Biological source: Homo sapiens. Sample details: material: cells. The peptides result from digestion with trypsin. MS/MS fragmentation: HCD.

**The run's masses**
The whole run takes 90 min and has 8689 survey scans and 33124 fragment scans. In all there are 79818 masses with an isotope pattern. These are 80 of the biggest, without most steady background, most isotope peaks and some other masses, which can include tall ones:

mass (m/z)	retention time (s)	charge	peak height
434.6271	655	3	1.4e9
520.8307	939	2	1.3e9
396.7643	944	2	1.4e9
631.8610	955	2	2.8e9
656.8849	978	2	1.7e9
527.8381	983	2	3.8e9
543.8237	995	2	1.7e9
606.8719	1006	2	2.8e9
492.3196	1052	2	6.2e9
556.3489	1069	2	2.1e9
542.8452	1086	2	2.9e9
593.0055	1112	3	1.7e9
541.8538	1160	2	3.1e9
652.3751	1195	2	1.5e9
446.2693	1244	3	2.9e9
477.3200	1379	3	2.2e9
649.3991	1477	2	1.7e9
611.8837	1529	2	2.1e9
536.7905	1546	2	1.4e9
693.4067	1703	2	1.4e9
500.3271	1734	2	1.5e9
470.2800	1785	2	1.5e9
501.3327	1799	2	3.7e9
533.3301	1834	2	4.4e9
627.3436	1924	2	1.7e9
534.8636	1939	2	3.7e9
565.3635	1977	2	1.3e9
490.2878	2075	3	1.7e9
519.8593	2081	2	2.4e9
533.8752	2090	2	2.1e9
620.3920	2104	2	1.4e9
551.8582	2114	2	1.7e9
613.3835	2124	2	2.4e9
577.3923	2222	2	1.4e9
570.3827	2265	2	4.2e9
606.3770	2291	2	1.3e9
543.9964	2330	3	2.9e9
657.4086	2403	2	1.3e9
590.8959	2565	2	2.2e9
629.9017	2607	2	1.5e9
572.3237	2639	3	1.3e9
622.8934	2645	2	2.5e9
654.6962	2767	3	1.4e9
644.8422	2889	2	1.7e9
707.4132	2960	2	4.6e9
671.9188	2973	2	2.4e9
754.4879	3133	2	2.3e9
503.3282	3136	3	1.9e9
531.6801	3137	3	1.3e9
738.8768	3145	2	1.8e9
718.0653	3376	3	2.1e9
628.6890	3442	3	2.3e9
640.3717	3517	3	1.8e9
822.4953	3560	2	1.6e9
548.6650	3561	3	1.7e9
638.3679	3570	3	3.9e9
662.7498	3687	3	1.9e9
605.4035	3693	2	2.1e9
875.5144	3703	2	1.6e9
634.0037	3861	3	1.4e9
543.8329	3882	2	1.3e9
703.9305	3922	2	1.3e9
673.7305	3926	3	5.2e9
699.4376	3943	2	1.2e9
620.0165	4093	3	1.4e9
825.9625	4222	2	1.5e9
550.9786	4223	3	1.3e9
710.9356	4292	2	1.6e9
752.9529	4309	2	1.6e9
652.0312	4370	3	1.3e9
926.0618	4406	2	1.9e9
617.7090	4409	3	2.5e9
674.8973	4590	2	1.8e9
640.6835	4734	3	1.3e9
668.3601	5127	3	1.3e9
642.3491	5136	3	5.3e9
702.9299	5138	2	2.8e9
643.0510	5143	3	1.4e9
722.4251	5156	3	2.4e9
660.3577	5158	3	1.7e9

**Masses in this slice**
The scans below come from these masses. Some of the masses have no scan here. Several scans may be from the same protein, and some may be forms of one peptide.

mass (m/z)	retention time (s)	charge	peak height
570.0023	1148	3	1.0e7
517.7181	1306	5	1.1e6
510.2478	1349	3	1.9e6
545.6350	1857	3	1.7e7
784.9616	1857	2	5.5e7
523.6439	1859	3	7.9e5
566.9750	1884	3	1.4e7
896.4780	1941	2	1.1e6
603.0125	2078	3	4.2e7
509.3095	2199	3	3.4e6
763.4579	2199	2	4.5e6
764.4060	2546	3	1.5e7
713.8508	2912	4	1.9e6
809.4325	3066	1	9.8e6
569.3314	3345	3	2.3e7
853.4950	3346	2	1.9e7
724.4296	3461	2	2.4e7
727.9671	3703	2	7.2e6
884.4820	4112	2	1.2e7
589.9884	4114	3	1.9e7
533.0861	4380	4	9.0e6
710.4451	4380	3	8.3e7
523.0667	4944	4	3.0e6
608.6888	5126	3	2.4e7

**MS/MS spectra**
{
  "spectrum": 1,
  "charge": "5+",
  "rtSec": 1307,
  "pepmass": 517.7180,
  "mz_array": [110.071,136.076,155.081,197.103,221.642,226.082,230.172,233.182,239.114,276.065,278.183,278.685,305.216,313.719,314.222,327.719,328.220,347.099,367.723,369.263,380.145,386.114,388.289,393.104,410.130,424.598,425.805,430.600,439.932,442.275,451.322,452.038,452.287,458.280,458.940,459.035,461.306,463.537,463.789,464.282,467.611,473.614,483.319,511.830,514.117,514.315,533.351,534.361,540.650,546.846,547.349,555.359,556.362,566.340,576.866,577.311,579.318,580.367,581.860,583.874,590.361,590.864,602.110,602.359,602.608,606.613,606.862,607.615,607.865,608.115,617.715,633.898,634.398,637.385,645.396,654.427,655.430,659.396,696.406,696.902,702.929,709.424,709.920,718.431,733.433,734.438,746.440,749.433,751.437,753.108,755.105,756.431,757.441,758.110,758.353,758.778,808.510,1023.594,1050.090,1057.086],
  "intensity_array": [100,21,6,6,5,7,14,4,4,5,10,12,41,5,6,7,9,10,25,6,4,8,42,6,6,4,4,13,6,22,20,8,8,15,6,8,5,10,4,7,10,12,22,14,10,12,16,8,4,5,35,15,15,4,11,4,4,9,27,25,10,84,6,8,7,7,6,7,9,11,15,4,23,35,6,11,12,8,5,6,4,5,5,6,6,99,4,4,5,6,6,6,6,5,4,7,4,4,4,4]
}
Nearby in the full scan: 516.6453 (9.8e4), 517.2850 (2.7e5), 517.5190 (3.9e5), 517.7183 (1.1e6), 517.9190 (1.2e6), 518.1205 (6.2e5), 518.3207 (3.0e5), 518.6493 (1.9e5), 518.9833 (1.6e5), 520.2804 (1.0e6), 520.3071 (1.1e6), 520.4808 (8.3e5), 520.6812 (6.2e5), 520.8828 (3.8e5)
Peak annotations:
451.322 → y1
580.367 → y2
637.385 → y3
734.438 → y4
367.723 → y4++
583.874 → y5++
634.398 → y6++
702.929 → y7++
746.440 → y8++
540.650 → y10+++
369.263 → b1++
425.805 → b2++
483.319 → b3++
511.830 → b4++
547.349 → b5++
590.864 → b6++
659.396 → b7++
439.932 → b7+++
709.920 → b8++
473.614 → b8+++
617.715 → b9+++
581.860 → b6-H2O++
514.117 → p-H2O^5
514.315 → p-NH3^5
155.081 → int. PG
239.114 → int. HT
534.361 → int. TK(+304.21)
110.071 → imm(H)
305.216 → whole tag
First choice: (+304.21)-K(+304.21)LDGASHTK(+304.21)PGEK(+304.21) (99%)
Protein: Claspin (CLSPN, Q9HAW4)

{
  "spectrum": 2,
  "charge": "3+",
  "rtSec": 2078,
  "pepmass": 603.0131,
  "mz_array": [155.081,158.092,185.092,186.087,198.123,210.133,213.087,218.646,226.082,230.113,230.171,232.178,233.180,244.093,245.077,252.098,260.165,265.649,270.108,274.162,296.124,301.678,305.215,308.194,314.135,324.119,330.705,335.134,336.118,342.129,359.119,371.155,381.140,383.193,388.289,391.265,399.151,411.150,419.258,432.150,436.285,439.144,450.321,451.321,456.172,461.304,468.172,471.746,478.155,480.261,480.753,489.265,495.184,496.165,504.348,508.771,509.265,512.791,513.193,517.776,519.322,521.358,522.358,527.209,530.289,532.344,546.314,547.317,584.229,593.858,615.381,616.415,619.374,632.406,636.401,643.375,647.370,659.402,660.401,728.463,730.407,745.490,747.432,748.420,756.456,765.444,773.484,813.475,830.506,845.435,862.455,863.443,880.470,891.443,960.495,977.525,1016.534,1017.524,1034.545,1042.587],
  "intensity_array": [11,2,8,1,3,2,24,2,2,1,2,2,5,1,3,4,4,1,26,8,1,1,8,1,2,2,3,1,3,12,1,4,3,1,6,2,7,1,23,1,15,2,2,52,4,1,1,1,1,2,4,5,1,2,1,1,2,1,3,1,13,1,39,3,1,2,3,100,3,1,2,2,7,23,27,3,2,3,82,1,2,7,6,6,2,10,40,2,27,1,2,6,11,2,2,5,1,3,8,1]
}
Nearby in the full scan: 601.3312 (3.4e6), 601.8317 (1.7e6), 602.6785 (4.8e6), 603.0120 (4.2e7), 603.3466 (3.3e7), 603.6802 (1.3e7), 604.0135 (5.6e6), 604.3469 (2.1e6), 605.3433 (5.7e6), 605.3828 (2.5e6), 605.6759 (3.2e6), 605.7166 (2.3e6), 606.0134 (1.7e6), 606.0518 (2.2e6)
Peak annotations:
451.321 → y1
522.358 → y2
636.401 → y3
765.444 → y4
880.470 → y5
977.525 → y6
489.265 → y6++
1034.545 → y7
517.776 → y7++
419.258 → b1
547.317 → b2
660.401 → b3
773.484 → b4
830.506 → b5
1042.587 → b7
504.348 → y2-H2O
619.374 → y3-NH3
747.432 → y4-H2O
748.420 → y4-NH3
862.455 → y5-H2O
863.443 → y5-NH3
960.495 → y6-NH3
480.261 → y6-H2O++
480.753 → y6-NH3++
1016.534 → y7-H2O
1017.524 → y7-NH3
508.771 → y7-H2O++
509.265 → y7-NH3++
530.289 → b2-NH3
643.375 → b3-NH3
756.456 → b4-NH3
813.475 → b5-NH3
391.265 → a1
519.322 → a2
632.406 → a3
745.490 → a4
155.081 → int. GP
158.092 → int. NA-CO
185.092 → int. PD-CO
186.087 → int. NA
213.087 → int. PD
226.082 → int. EN-H2O
244.093 → int. EN
245.077 → int. DE
270.108 → int. GPD
324.119 → int. PDE-H2O
342.129 → int. PDE
359.119 → int. DEN
383.193 → int. LGPD
399.151 → int. GPDE
456.172 → int. PDEN
527.209 → int. PDENA
305.215 → whole tag
First choice: (+304.21)-NQLLGPDENAK(+304.21) (99%)
Protein: Tyrosine-protein phosphatase non-receptor type 6 (PTPN6, P29350)

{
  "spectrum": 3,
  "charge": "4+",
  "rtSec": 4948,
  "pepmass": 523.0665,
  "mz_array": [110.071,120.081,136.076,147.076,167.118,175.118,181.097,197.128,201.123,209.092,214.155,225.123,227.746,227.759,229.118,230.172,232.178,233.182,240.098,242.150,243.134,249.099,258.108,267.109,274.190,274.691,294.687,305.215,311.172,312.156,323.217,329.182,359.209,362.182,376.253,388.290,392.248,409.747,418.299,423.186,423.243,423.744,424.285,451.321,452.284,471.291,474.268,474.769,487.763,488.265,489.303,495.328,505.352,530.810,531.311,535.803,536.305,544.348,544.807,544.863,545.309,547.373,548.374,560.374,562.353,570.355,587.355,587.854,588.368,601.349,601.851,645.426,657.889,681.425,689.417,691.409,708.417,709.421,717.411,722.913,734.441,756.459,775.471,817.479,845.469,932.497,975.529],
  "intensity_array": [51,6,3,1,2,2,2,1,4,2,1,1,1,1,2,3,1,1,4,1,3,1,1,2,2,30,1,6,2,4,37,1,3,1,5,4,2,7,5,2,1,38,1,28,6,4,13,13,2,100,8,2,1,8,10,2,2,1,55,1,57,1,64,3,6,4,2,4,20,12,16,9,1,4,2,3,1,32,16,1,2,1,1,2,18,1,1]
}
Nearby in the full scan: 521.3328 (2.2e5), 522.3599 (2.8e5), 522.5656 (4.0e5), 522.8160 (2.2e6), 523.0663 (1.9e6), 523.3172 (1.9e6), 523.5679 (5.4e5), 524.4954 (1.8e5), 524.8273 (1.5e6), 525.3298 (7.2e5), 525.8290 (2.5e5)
Peak annotations:
451.321 → y1
548.374 → y2
274.691 → y2++
645.426 → y3
323.217 → y3++
418.299 → b1
562.353 → b3
709.421 → b4
423.744 → b5++
975.529 → b6
488.265 → b6++
544.807 → b7++
601.349 → b8++
657.889 → b9++
756.459 → y4-H2O
544.348 → b3-H2O
691.409 → b4-H2O
535.803 → b7-H2O++
681.425 → a4
225.123 → int. EL-H2O
243.134 → int. EL
249.099 → int. HE-H2O
267.109 → int. HE
110.071 → imm(H)
120.081 → imm(F)
305.215 → whole tag
536.305 → b7-H2O++ isotope
545.309 → b7++ isotope
601.851 → b8++ isotope
First choice: (+304.21)-LGSFHELLLEPPK(+304.21) as its M+1 isotope (99%)
Protein: Serine/threonine-protein phosphatase 6 regulatory subunit 3 (PPP6R3, Q5H9R7)

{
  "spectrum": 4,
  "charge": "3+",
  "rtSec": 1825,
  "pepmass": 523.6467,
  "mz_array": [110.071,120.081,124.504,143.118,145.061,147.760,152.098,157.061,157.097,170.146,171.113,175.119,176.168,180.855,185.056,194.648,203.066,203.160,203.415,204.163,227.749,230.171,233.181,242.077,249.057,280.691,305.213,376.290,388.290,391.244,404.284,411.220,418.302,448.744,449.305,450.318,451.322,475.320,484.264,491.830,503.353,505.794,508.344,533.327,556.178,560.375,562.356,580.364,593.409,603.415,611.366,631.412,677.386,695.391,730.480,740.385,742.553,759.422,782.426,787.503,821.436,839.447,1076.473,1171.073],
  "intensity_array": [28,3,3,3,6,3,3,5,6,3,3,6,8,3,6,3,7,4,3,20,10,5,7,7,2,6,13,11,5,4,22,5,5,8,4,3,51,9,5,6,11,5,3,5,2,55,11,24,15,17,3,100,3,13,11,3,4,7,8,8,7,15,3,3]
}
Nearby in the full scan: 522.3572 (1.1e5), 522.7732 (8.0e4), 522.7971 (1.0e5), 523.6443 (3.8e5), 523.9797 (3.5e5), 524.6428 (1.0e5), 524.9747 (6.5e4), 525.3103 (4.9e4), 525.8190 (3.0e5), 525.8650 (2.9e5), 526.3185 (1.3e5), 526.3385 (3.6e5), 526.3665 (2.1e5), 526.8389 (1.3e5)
Peak annotations:
451.322 → y1
580.364 → y2
695.391 → y3
782.426 → y4
839.447 → y5
404.284 → b1
503.353 → b2
560.375 → b3
631.412 → b4
730.480 → b5
787.503 → b6
562.356 → y2-H2O
677.386 → y3-H2O
821.436 → y5-H2O
411.220 → y5-H2O++
376.290 → a1
603.415 → a4
143.118 → int. AV-CO
145.061 → int. GS
157.097 → int. VG
171.113 → int. AV
185.056 → int. SD-H2O
203.066 → int. SD
305.213 → whole tag
First choice: (+304.21)-VVGAVGSDEK(+304.21) (90%)
Protein: Prostaglandin reductase 1 (PTGR1, Q14914)

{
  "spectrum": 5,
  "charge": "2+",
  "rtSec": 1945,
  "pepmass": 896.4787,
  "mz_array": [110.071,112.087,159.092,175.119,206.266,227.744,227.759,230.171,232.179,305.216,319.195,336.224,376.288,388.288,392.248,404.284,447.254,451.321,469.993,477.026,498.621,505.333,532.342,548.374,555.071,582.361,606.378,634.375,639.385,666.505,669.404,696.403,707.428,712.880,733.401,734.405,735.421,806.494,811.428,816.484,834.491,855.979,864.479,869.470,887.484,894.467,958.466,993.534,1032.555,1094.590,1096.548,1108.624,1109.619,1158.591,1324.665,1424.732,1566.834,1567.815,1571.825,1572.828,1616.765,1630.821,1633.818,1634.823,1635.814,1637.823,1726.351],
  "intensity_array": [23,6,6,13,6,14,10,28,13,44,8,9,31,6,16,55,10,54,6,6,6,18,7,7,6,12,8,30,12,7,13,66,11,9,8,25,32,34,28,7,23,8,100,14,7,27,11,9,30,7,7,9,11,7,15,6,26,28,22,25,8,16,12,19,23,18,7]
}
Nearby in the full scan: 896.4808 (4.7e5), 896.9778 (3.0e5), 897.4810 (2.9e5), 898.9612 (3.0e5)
Peak annotations:
451.321 → y1
582.361 → y2
639.385 → y3
696.403 → y4
811.428 → y5
958.466 → y6
1158.591 → y8
404.284 → b1
505.333 → b2
634.375 → b3
735.421 → b4
834.491 → b5
1096.548 → b7
894.467 → y6-CH4SO
993.534 → y7-CH4SO
1094.590 → y8-CH4SO
816.484 → b5-H2O
1032.555 → b7-CH4SO
376.288 → a1
606.378 → a3
707.428 → a4
806.494 → a5
864.479 → p-CH4SO++
887.484 → p-H2O++
305.216 → whole tag
First choice: (+304.21)-VTETVM(+15.99)N(+0.98)GGMK(+304.21) (99%)
Protein: Serine/threonine-protein phosphatase 6 regulatory subunit 3 (PPP6R3, Q5H9R7)

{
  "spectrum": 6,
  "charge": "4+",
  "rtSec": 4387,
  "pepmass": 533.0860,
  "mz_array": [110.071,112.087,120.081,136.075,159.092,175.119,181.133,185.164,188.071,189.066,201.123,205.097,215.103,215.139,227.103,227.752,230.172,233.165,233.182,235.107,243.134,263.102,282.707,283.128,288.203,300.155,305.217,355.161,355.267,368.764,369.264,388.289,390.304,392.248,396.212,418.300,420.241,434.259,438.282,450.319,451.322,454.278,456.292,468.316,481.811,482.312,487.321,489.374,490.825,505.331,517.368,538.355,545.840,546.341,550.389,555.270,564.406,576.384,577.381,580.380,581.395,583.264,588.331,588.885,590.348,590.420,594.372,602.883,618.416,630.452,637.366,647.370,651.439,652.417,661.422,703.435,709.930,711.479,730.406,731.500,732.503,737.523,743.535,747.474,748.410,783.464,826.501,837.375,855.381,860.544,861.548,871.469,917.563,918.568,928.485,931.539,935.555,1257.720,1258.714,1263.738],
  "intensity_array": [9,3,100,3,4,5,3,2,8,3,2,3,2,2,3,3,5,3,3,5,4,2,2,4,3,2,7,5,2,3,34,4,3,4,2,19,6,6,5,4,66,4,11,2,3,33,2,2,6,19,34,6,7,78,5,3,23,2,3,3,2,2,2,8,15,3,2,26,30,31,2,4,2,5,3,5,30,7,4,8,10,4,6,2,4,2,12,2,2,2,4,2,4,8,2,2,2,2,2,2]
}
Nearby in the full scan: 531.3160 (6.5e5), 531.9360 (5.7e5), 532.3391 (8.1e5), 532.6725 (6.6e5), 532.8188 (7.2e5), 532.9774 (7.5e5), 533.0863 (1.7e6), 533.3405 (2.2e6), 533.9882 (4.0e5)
Peak annotations:
451.322 → y1
564.406 → y2
282.707 → y2++
711.479 → y3
826.501 → y4
737.523 → b1
369.264 → b1++
482.312 → b3++
546.341 → b4++
602.883 → b5++
652.417 → b6++
709.930 → b7++
783.464 → b8++
594.372 → b5-NH3++
215.103 → int. VD
227.103 → int. PE
235.107 → int. DF-CO
263.102 → int. DF
355.161 → int. PEQ
120.081 → imm(F)
305.217 → whole tag
First choice: (+304.21)-K(+304.21)PEQIVDFLK(+304.21) (99%)
Protein: Serine/threonine-protein phosphatase 6 regulatory subunit 3 (PPP6R3, Q5H9R7)

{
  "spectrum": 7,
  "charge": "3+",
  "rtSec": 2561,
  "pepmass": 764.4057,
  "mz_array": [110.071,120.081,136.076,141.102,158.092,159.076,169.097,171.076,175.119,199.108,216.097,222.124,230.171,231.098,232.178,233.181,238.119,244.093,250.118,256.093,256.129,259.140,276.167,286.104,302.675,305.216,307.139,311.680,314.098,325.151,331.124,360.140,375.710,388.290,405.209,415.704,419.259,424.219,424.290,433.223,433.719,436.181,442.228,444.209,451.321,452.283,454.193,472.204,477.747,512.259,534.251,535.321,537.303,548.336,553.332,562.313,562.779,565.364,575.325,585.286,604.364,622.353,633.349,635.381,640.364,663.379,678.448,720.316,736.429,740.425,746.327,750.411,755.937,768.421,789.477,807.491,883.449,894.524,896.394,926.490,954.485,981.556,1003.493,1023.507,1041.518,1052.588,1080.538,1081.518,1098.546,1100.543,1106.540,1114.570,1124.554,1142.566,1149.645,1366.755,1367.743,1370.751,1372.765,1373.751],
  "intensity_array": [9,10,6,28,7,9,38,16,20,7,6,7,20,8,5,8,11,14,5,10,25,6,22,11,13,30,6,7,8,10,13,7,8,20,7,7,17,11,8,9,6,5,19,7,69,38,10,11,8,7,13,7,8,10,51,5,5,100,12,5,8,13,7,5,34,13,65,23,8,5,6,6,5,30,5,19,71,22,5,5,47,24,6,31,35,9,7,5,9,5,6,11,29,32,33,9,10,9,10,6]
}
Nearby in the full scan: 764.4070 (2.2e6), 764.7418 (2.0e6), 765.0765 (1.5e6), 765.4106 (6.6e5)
Peak annotations:
451.321 → y1
565.364 → y2
678.448 → y3
807.491 → y4
894.524 → y5
981.556 → y6
1052.588 → y7
1149.645 → y8
575.325 → y8++
452.283 → b1
553.332 → b2
640.364 → b3
768.421 → b4
883.449 → b5
954.485 → b6
1041.518 → b7
1142.566 → b8
548.336 → y2-NH3
789.477 → y4-H2O
535.321 → b2-H2O
622.353 → b3-H2O
750.411 → b4-H2O
1023.507 → b7-H2O
1124.554 → b8-H2O
424.290 → a1
740.425 → a4
926.490 → a6
1114.570 → a8
141.102 → int. PA-CO
159.076 → int. AS
169.097 → int. PA
199.108 → int. TP
216.097 → int. SQ
238.119 → int. PAS-H2O
244.093 → int. QD
256.129 → int. PAS
331.124 → int. SQD
444.209 → int. SELN
472.204 → int. PASSE
585.286 → int. PASSEL
120.081 → imm(F)
305.216 → whole tag
First choice: (+304.21)-FTSQDASTPASSELNK(+304.21) (99%)
Protein: Claspin (CLSPN, Q9HAW4)

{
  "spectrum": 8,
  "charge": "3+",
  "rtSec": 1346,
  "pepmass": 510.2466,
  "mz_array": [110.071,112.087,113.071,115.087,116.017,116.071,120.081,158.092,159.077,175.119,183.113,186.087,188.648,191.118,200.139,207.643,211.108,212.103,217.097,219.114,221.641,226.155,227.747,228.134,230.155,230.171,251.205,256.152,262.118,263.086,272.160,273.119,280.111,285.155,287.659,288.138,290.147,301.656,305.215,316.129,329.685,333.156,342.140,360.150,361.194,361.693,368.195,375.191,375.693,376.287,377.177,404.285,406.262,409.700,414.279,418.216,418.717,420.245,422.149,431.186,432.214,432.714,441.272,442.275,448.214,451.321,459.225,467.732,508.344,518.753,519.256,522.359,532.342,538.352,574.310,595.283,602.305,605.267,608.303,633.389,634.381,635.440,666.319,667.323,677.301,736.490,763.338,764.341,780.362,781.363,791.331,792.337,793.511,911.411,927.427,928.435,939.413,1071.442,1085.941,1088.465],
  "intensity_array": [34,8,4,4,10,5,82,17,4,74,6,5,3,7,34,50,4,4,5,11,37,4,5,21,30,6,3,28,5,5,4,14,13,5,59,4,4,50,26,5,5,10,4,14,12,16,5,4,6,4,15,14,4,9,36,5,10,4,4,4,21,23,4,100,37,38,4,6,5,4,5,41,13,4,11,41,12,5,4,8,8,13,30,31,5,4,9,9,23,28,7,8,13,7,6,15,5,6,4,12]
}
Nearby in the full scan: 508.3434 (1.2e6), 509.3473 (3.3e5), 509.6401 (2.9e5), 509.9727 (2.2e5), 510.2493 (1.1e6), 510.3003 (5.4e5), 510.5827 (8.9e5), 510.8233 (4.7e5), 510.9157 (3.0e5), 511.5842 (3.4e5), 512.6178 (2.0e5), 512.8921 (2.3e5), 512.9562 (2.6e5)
Peak annotations:
175.119 → y1
290.147 → y2
377.177 → y3
448.214 → y4
595.283 → y5
666.319 → y6
780.362 → y7
927.427 → y8
442.275 → b1
221.641 → b1++
602.305 → b2
301.656 → b2++
375.191 → b3++
432.214 → b4++
467.732 → b5++
158.092 → y1-NH3
273.119 → y2-NH3
360.150 → y3-NH3
431.186 → y4-NH3
763.338 → y7-NH3
459.225 → b5-NH3++
414.279 → a1
574.310 → a2
159.077 → int. AS
186.087 → int. NA
191.118 → int. AF-CO
219.114 → int. AF
262.118 → int. FN
333.156 → int. FNA
422.149 → int. C(+57.02)FN
110.071 → imm(H)
112.087 → imm(R-NH3)
120.081 → imm(F)
305.215 → whole tag
432.714 → b4++ isotope
First choice: (+304.21)-HC(+57.02)FNAFASDR (99%)
Protein: Polypeptide N-acetylgalactosaminyltransferase 3 (GALNT3, Q14435) (or a close relative)

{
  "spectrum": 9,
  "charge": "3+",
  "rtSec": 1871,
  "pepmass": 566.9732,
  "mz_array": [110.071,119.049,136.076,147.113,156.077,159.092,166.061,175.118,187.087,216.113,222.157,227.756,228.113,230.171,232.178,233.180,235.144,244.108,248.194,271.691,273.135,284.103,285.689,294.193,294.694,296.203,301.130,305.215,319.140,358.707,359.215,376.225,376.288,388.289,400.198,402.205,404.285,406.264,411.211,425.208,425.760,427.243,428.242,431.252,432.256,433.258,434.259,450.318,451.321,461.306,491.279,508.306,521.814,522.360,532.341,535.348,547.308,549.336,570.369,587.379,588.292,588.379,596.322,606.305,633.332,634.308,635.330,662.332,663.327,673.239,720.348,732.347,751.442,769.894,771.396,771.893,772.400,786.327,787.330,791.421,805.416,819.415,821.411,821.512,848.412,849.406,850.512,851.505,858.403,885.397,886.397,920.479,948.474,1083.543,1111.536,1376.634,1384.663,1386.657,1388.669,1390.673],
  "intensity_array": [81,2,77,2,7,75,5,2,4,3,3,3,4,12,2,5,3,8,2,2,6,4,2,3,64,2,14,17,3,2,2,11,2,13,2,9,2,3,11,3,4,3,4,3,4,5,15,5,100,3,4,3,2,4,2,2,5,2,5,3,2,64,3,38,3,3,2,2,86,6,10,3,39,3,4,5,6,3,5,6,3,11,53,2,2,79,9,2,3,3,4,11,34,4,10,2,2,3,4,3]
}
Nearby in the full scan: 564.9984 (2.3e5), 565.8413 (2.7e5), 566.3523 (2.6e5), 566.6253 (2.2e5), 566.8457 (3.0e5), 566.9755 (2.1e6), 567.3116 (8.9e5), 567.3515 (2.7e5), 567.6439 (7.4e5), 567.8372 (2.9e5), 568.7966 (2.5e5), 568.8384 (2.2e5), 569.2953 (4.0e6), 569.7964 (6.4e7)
Peak annotations:
451.321 → y1
588.379 → y2
294.694 → y2++
751.442 → y3
376.225 → y3++
850.512 → y4
425.760 → y4++
547.308 → y6++
633.332 → y8++
434.259 → b1
491.279 → b2
606.305 → b3
663.327 → b4
849.406 → b5
948.474 → b6
1111.536 → b7
570.369 → y2-H2O
588.292 → b3-H2O
406.264 → a1
635.330 → a4
821.411 → a5
920.479 → a6
1083.543 → a7
216.113 → int. GW-CO
244.108 → int. GW
273.135 → int. YH-CO
301.130 → int. YH
400.198 → int. VYH
110.071 → imm(H)
136.076 → imm(Y)
159.092 → imm(W)
305.215 → whole tag
First choice: (+304.21)-EGDGWVYHK(+304.21) (99%)
Protein: Oxysterol-binding protein-related protein 11 (OSBPL11, Q9BXB4)

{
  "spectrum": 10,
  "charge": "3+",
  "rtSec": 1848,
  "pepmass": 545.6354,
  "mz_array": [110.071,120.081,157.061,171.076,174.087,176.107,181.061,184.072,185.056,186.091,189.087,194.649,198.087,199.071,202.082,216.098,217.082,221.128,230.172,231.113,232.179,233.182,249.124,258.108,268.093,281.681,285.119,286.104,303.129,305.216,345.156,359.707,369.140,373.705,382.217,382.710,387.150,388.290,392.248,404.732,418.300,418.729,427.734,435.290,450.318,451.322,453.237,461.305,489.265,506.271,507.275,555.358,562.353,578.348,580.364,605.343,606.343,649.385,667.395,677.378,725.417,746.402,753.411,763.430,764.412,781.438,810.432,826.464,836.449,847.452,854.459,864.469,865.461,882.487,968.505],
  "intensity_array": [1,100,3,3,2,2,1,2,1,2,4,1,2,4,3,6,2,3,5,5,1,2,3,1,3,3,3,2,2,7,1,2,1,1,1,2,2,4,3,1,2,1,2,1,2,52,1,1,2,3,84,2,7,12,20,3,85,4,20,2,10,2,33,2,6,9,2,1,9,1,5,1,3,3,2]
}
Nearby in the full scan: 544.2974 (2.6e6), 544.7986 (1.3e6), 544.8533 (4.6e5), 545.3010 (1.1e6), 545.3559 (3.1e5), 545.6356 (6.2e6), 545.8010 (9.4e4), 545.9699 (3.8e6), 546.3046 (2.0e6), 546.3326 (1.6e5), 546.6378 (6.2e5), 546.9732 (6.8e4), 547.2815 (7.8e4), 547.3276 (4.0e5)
Peak annotations:
451.322 → y1
580.364 → y2
667.395 → y3
781.438 → y4
882.487 → y5
392.248 → b1
507.275 → b2
606.343 → b3
753.411 → b4
854.459 → b5
968.505 → b6
562.353 → y2-H2O
281.681 → y2-H2O++
649.385 → y3-H2O
763.430 → y4-H2O
764.412 → y4-NH3
382.217 → y4-H2O++
382.710 → y4-NH3++
864.469 → y5-H2O
865.461 → y5-NH3
506.271 → y6-H2O++
489.265 → b2-H2O
836.449 → b5-H2O
578.348 → a3
725.417 → a4
826.464 → a5
174.087 → int. NS-CO
184.072 → int. NS-H2O
189.087 → int. SE-CO
198.087 → int. TN-H2O
199.071 → int. SE-H2O
202.082 → int. NS
216.098 → int. TN
217.082 → int. SE
221.128 → int. FT-CO
231.113 → int. FT-H2O
249.124 → int. FT
285.119 → int. TNS-H2O
303.129 → int. TNS
120.081 → imm(F)
305.216 → whole tag
First choice: (+304.21)-SDVFTNSEK(+304.21) (99%)
Protein: Exocyst complex component 5 (EXOC5, O00471)

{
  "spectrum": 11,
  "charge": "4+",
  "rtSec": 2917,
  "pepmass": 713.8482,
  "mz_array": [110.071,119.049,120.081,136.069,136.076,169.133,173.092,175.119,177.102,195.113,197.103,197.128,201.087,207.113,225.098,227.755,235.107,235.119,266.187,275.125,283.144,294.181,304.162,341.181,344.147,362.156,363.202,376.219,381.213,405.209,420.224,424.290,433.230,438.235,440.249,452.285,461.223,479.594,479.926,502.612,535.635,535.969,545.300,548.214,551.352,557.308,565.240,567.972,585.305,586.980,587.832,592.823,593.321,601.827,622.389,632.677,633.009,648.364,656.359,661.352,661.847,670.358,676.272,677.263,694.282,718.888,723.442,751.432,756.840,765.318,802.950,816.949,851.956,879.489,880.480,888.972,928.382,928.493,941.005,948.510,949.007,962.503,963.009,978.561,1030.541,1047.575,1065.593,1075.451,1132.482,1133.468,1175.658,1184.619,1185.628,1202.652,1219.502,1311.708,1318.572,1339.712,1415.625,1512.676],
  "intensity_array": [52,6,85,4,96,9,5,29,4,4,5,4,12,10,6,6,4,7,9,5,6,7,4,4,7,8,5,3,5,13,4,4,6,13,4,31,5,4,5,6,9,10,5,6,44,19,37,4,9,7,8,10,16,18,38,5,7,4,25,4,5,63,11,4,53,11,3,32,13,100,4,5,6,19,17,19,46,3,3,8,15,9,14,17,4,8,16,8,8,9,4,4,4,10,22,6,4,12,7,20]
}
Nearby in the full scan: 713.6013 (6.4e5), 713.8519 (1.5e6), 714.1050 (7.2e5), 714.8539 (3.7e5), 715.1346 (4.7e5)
Peak annotations:
175.119 → y1
304.162 → y2
405.209 → y3
565.240 → y4
694.282 → y5
765.318 → y6
928.382 → y7
1075.451 → y8
1132.482 → y9
1219.502 → y10
1318.572 → y11
1415.625 → y12
1512.676 → y13
756.840 → y13++
452.285 → b1
551.352 → b2
622.389 → b3
751.432 → b4
879.489 → b5
978.561 → b6
1065.593 → b7
1202.652 → b8
601.827 → b8++
1339.712 → b9
670.358 → b9++
718.888 → b10++
479.594 → b10+++
816.949 → b12++
888.972 → b14++
962.503 → b15++
548.214 → y4-NH3
676.272 → y5-H2O
677.263 → y5-NH3
1047.575 → b7-H2O
1185.628 → b8-NH3
592.823 → b8-H2O++
593.321 → b8-NH3++
661.352 → b9-H2O++
661.847 → b9-NH3++
851.956 → b13-NH3++
424.290 → a1
1311.708 → a9
169.133 → int. PV-CO
173.092 → int. AE-CO
195.113 → int. PP
197.103 → int. SH-CO
197.128 → int. PV
201.087 → int. AE
207.113 → int. YA-CO
225.098 → int. SH
235.107 → int. YA
235.119 → int. HP
275.125 → int. HH
294.181 → int. PPV
341.181 → int. PVSG
344.147 → int. SHH-H2O
362.156 → int. SHH
381.213 → int. PPVS
438.235 → int. PPVSG
461.223 → int. VSHH
585.305 → int. PPVSGF
110.071 → imm(H)
120.081 → imm(F)
136.076 → imm(Y)
479.926 → b10+++ isotope
963.009 → b15++ isotope
First choice: (+304.21)-FVAEQVSHHPPVSGFYAEC(+57.02)TER as its M+1 isotope (99%)
Protein: Oxysterol-binding protein-related protein 11 (OSBPL11, Q9BXB4)

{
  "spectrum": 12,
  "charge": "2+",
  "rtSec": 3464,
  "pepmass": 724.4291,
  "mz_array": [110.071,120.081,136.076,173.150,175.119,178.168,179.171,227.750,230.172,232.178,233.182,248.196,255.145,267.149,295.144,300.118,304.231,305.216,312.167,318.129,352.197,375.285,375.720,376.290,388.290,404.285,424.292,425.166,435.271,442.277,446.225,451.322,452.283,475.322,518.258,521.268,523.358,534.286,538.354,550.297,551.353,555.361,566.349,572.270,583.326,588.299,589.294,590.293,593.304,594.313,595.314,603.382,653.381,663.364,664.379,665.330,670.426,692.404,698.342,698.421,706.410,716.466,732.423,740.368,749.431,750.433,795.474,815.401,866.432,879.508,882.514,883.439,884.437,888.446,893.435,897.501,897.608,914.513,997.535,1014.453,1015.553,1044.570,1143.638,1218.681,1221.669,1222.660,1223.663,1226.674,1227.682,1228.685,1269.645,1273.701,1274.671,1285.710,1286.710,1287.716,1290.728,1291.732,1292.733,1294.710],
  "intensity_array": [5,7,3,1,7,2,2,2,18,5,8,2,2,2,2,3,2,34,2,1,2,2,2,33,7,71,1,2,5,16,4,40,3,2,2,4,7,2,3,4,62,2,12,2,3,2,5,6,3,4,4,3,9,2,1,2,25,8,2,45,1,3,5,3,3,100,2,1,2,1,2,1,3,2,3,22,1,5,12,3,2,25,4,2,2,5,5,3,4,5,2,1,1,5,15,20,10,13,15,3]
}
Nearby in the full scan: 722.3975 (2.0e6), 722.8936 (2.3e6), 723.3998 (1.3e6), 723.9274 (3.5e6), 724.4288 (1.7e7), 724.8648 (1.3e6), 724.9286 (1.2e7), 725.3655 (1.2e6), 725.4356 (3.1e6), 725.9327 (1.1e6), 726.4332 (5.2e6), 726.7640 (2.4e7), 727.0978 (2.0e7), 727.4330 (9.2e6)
Peak annotations:
451.322 → y1
566.349 → y2
653.381 → y3
750.433 → y4
375.720 → y4++
897.501 → y5
1044.570 → y6
404.285 → b1
551.353 → b2
698.421 → b3
795.474 → b4
882.514 → b5
997.535 → b6
732.423 → y4-H2O
376.290 → a1
523.358 → a2
670.426 → a3
267.149 → int. FF-CO
295.144 → int. FF
300.118 → int. PSD
120.081 → imm(F)
305.216 → whole tag
First choice: (+304.21)-VFFPSDK(+304.21) (99%)
Protein: Transcription elongation factor, mitochondrial (TEFM, Q96QE5)

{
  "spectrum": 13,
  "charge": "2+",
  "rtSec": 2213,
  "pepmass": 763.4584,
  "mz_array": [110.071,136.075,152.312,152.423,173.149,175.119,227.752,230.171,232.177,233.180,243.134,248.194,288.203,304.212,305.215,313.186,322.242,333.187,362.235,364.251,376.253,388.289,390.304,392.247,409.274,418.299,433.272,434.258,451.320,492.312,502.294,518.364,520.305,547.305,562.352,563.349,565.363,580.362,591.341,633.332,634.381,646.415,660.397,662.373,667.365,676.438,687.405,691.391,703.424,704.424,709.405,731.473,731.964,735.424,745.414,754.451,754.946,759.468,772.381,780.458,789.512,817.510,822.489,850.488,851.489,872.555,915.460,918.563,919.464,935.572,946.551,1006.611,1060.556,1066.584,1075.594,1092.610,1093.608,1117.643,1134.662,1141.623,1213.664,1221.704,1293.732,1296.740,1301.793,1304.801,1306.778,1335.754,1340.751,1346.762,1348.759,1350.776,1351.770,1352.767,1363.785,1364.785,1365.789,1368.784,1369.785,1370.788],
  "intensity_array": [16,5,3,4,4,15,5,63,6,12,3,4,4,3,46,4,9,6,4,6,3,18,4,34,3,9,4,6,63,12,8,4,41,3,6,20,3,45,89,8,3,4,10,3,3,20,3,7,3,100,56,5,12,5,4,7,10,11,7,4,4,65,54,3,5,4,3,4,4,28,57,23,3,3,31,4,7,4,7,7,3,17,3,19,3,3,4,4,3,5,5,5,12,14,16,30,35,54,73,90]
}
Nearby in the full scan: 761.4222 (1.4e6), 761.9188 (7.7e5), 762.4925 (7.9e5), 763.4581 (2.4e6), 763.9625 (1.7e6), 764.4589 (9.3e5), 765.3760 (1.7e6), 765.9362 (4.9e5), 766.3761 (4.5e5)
Peak annotations:
451.320 → y1
580.362 → y2
709.405 → y3
822.489 → y4
935.572 → y5
1006.611 → y6
1134.662 → y7
392.247 → b1
520.305 → b2
591.341 → b3
704.424 → b4
817.510 → b5
946.551 → b6
1075.594 → b7
562.352 → y2-H2O
691.391 → y3-H2O
1117.643 → y7-NH3
502.294 → b2-H2O
687.405 → b4-NH3
364.251 → a1
492.312 → a2
563.349 → a3
789.512 → a5
918.563 → a6
754.451 → p-H2O++
754.946 → p-NH3++
243.134 → int. LE
313.186 → int. QAL
305.215 → whole tag
First choice: (+304.21)-SQALLEEK(+304.21) (99%)
Protein: Sodium channel and clathrin linker 1 (SCLT1, Q96NL6)

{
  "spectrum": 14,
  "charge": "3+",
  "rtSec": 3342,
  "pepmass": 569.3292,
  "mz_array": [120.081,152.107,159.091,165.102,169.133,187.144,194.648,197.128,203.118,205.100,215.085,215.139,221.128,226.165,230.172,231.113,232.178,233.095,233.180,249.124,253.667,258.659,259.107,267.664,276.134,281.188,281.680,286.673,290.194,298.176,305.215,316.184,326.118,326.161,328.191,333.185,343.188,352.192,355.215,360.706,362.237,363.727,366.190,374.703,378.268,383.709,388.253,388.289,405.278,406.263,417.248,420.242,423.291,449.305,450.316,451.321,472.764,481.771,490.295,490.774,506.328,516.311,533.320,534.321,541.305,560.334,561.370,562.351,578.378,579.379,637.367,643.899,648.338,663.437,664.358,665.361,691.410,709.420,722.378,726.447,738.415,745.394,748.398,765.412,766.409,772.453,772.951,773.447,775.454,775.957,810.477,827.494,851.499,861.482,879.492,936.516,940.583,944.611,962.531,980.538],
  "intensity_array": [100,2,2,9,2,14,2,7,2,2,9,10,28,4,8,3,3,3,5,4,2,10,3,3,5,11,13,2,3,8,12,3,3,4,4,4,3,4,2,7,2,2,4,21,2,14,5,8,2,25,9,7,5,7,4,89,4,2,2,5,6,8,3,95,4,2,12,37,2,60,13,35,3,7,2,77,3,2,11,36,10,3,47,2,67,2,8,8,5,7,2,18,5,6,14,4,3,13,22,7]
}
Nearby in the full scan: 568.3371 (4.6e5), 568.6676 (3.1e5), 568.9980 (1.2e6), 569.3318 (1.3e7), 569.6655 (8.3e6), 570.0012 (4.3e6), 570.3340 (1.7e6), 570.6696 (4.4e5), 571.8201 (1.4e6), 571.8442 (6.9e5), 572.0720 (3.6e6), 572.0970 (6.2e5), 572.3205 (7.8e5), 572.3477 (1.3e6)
Peak annotations:
451.321 → y1
226.165 → y1++
579.379 → y2
290.194 → y2++
726.447 → y3
363.727 → y3++
827.494 → y4
940.583 → y5
406.263 → b1
534.321 → b2
665.361 → b3
766.409 → b4
879.492 → b5
980.538 → b6
561.370 → y2-H2O
562.351 → y2-NH3
281.680 → y2-NH3++
709.420 → y3-NH3
355.215 → y3-NH3++
810.477 → y4-NH3
516.311 → b2-H2O
648.338 → b3-NH3
748.398 → b4-H2O
861.482 → b5-H2O
962.531 → b6-H2O
378.268 → a1
506.328 → a2
637.367 → a3
738.415 → a4
851.499 → a5
187.144 → int. TL-CO
197.128 → int. TL-H2O
205.100 → int. MT-CO
215.085 → int. MT-H2O
215.139 → int. TL
221.128 → int. TF-CO
231.113 → int. TF-H2O
233.095 → int. MT
249.124 → int. TF
276.134 → int. FQ
298.176 → int. TLT-H2O
316.184 → int. TLT
120.081 → imm(F)
305.215 → whole tag
First choice: (+304.21)-TQMTLTFQK(+304.21) (90%)
Protein: Dimethyladenosine transferase 1, mitochondrial (TFB1M, Q8WVM0)

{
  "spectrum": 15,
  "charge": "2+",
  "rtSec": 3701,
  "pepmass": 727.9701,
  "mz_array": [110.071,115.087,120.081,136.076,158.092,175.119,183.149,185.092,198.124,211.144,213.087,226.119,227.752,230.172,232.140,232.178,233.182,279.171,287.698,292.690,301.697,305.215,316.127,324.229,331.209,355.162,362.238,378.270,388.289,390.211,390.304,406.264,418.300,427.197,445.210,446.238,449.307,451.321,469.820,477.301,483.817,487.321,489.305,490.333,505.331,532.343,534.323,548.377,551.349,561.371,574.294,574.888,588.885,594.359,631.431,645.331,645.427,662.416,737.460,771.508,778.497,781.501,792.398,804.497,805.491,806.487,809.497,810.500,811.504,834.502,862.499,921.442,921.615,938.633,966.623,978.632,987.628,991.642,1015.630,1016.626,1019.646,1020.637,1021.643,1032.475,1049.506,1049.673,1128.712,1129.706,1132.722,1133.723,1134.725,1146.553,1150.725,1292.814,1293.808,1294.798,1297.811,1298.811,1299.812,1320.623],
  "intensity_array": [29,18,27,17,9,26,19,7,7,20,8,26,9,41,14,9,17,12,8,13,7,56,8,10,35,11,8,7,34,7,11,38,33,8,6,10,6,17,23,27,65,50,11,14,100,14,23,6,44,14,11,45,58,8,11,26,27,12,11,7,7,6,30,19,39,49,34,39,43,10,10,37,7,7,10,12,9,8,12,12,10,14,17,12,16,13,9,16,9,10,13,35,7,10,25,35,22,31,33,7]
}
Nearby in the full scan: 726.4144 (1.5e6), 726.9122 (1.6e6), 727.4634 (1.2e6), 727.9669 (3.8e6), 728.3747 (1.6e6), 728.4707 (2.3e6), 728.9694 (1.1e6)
Peak annotations:
279.171 → y2
489.305 → y4
921.615 → y5
978.632 → y6
1049.673 → y7
406.264 → b1
477.301 → b2
534.323 → b3
966.623 → b4
483.817 → b4++
532.343 → b5++
588.885 → b6++
645.427 → b7++
378.270 → a1
449.307 → a2
938.633 → a4
120.081 → imm(F)
305.215 → whole tag
First choice: (+304.21)-TAGK(+304.21)PILF (90%)
Protein: Ceramide transfer protein (CERT1, Q9Y5P4)

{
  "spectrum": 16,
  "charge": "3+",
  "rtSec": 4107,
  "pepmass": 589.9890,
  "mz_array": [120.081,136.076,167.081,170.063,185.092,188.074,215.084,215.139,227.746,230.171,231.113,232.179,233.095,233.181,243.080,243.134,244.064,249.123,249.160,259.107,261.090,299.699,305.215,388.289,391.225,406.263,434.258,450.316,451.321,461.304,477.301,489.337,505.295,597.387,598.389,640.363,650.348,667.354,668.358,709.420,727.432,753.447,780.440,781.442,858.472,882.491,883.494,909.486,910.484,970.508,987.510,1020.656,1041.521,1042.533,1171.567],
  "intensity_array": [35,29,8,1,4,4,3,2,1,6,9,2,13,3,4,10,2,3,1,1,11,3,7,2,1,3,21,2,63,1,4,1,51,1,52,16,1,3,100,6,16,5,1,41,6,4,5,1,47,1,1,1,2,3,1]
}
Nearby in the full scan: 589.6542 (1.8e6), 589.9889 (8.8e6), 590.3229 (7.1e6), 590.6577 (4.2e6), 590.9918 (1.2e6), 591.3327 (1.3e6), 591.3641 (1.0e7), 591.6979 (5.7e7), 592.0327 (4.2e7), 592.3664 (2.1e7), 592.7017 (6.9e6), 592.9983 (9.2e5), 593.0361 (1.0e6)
Peak annotations:
451.321 → y1
598.389 → y2
299.699 → y2++
727.432 → y3
858.472 → y4
987.510 → y5
434.258 → b1
505.295 → b2
668.358 → b3
781.442 → b4
910.484 → b5
1041.521 → b6
709.420 → y3-H2O
650.348 → b3-H2O
406.263 → a1
477.301 → a2
640.363 → a3
753.447 → a4
882.491 → a5
215.139 → int. LE-CO
233.095 → int. EM-CO
243.080 → int. EM-H2O
243.134 → int. LE
261.090 → int. EM
120.081 → imm(F)
136.076 → imm(Y)
305.215 → whole tag
1042.533 → b6 isotope
First choice: (+304.21)-EAYLEMEFK(+304.21) (99%)
Protein: Zinc finger protein 638 (ZNF638, Q14966)

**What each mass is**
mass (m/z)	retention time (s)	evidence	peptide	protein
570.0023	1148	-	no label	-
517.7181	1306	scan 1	(+304.21)-K(+304.21)LDGASHTK(+304.21)PGEK(+304.21)	CLSPN
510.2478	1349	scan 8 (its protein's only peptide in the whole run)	(+304.21)-HC(+57.02)FNAFASDR	GALNT3 (or a close relative) (rests on one peptide)
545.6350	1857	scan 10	(+304.21)-SDVFTNSEK(+304.21)	EXOC5
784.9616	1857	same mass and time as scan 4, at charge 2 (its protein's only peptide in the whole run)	(+304.21)-VVGAVGSDEK(+304.21)	PTGR1 (rests on one peptide)
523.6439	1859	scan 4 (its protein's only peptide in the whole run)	(+304.21)-VVGAVGSDEK(+304.21)	PTGR1 (rests on one peptide)
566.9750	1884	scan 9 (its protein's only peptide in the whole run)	(+304.21)-EGDGWVYHK(+304.21)	OSBPL11 (rests on one peptide)
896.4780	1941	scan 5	(+304.21)-VTETVM(+15.99)N(+0.98)GGMK(+304.21)	PPP6R3
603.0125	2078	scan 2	(+304.21)-NQLLGPDENAK(+304.21)	PTPN6
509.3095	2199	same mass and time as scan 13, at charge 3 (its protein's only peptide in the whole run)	(+304.21)-SQALLEEK(+304.21)	SCLT1 (rests on one peptide)
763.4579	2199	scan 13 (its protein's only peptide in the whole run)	(+304.21)-SQALLEEK(+304.21)	SCLT1 (rests on one peptide)
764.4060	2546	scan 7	(+304.21)-FTSQDASTPASSELNK(+304.21)	CLSPN
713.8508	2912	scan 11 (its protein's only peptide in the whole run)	(+304.21)-FVAEQVSHHPPVSGFYAEC(+57.02)TER as its M+1 isotope	OSBPL11 (rests on one peptide)
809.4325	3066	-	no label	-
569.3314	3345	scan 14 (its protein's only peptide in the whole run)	(+304.21)-TQMTLTFQK(+304.21)	TFB1M (rests on one peptide)
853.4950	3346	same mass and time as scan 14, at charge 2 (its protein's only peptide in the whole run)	(+304.21)-TQMTLTFQK(+304.21)	TFB1M (rests on one peptide)
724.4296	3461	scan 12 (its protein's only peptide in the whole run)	(+304.21)-VFFPSDK(+304.21)	TEFM (rests on one peptide)
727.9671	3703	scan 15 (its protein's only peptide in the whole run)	(+304.21)-TAGK(+304.21)PILF	CERT1 (rests on one peptide)
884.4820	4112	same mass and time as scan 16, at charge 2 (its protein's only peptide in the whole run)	(+304.21)-EAYLEMEFK(+304.21)	ZNF638 (rests on one peptide)
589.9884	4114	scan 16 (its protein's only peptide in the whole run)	(+304.21)-EAYLEMEFK(+304.21)	ZNF638 (rests on one peptide)
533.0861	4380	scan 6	(+304.21)-K(+304.21)PEQIVDFLK(+304.21)	PPP6R3
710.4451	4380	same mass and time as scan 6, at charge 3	(+304.21)-K(+304.21)PEQIVDFLK(+304.21)	PPP6R3
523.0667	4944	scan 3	(+304.21)-LGSFHELLLEPPK(+304.21) as its M+1 isotope	PPP6R3
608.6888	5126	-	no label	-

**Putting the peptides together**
- Scans 1 and 7: 2 peptides of Claspin (CLSPN, Q9HAW4). These scans cover residues 581-593 and 948-963 of its 1339 residues.
- Scans 3, 5 and 6: 3 peptides of Serine/threonine-protein phosphatase 6 regulatory subunit 3 (PPP6R3, Q5H9R7). These scans cover residues 135-144, 313-325 and 789-799 of its 873 residues.
- Scans 9 and 11: 2 peptides of Oxysterol-binding protein-related protein 11 (OSBPL11, Q9BXB4). These scans cover residues 504-525 and 726-734 of its 747 residues.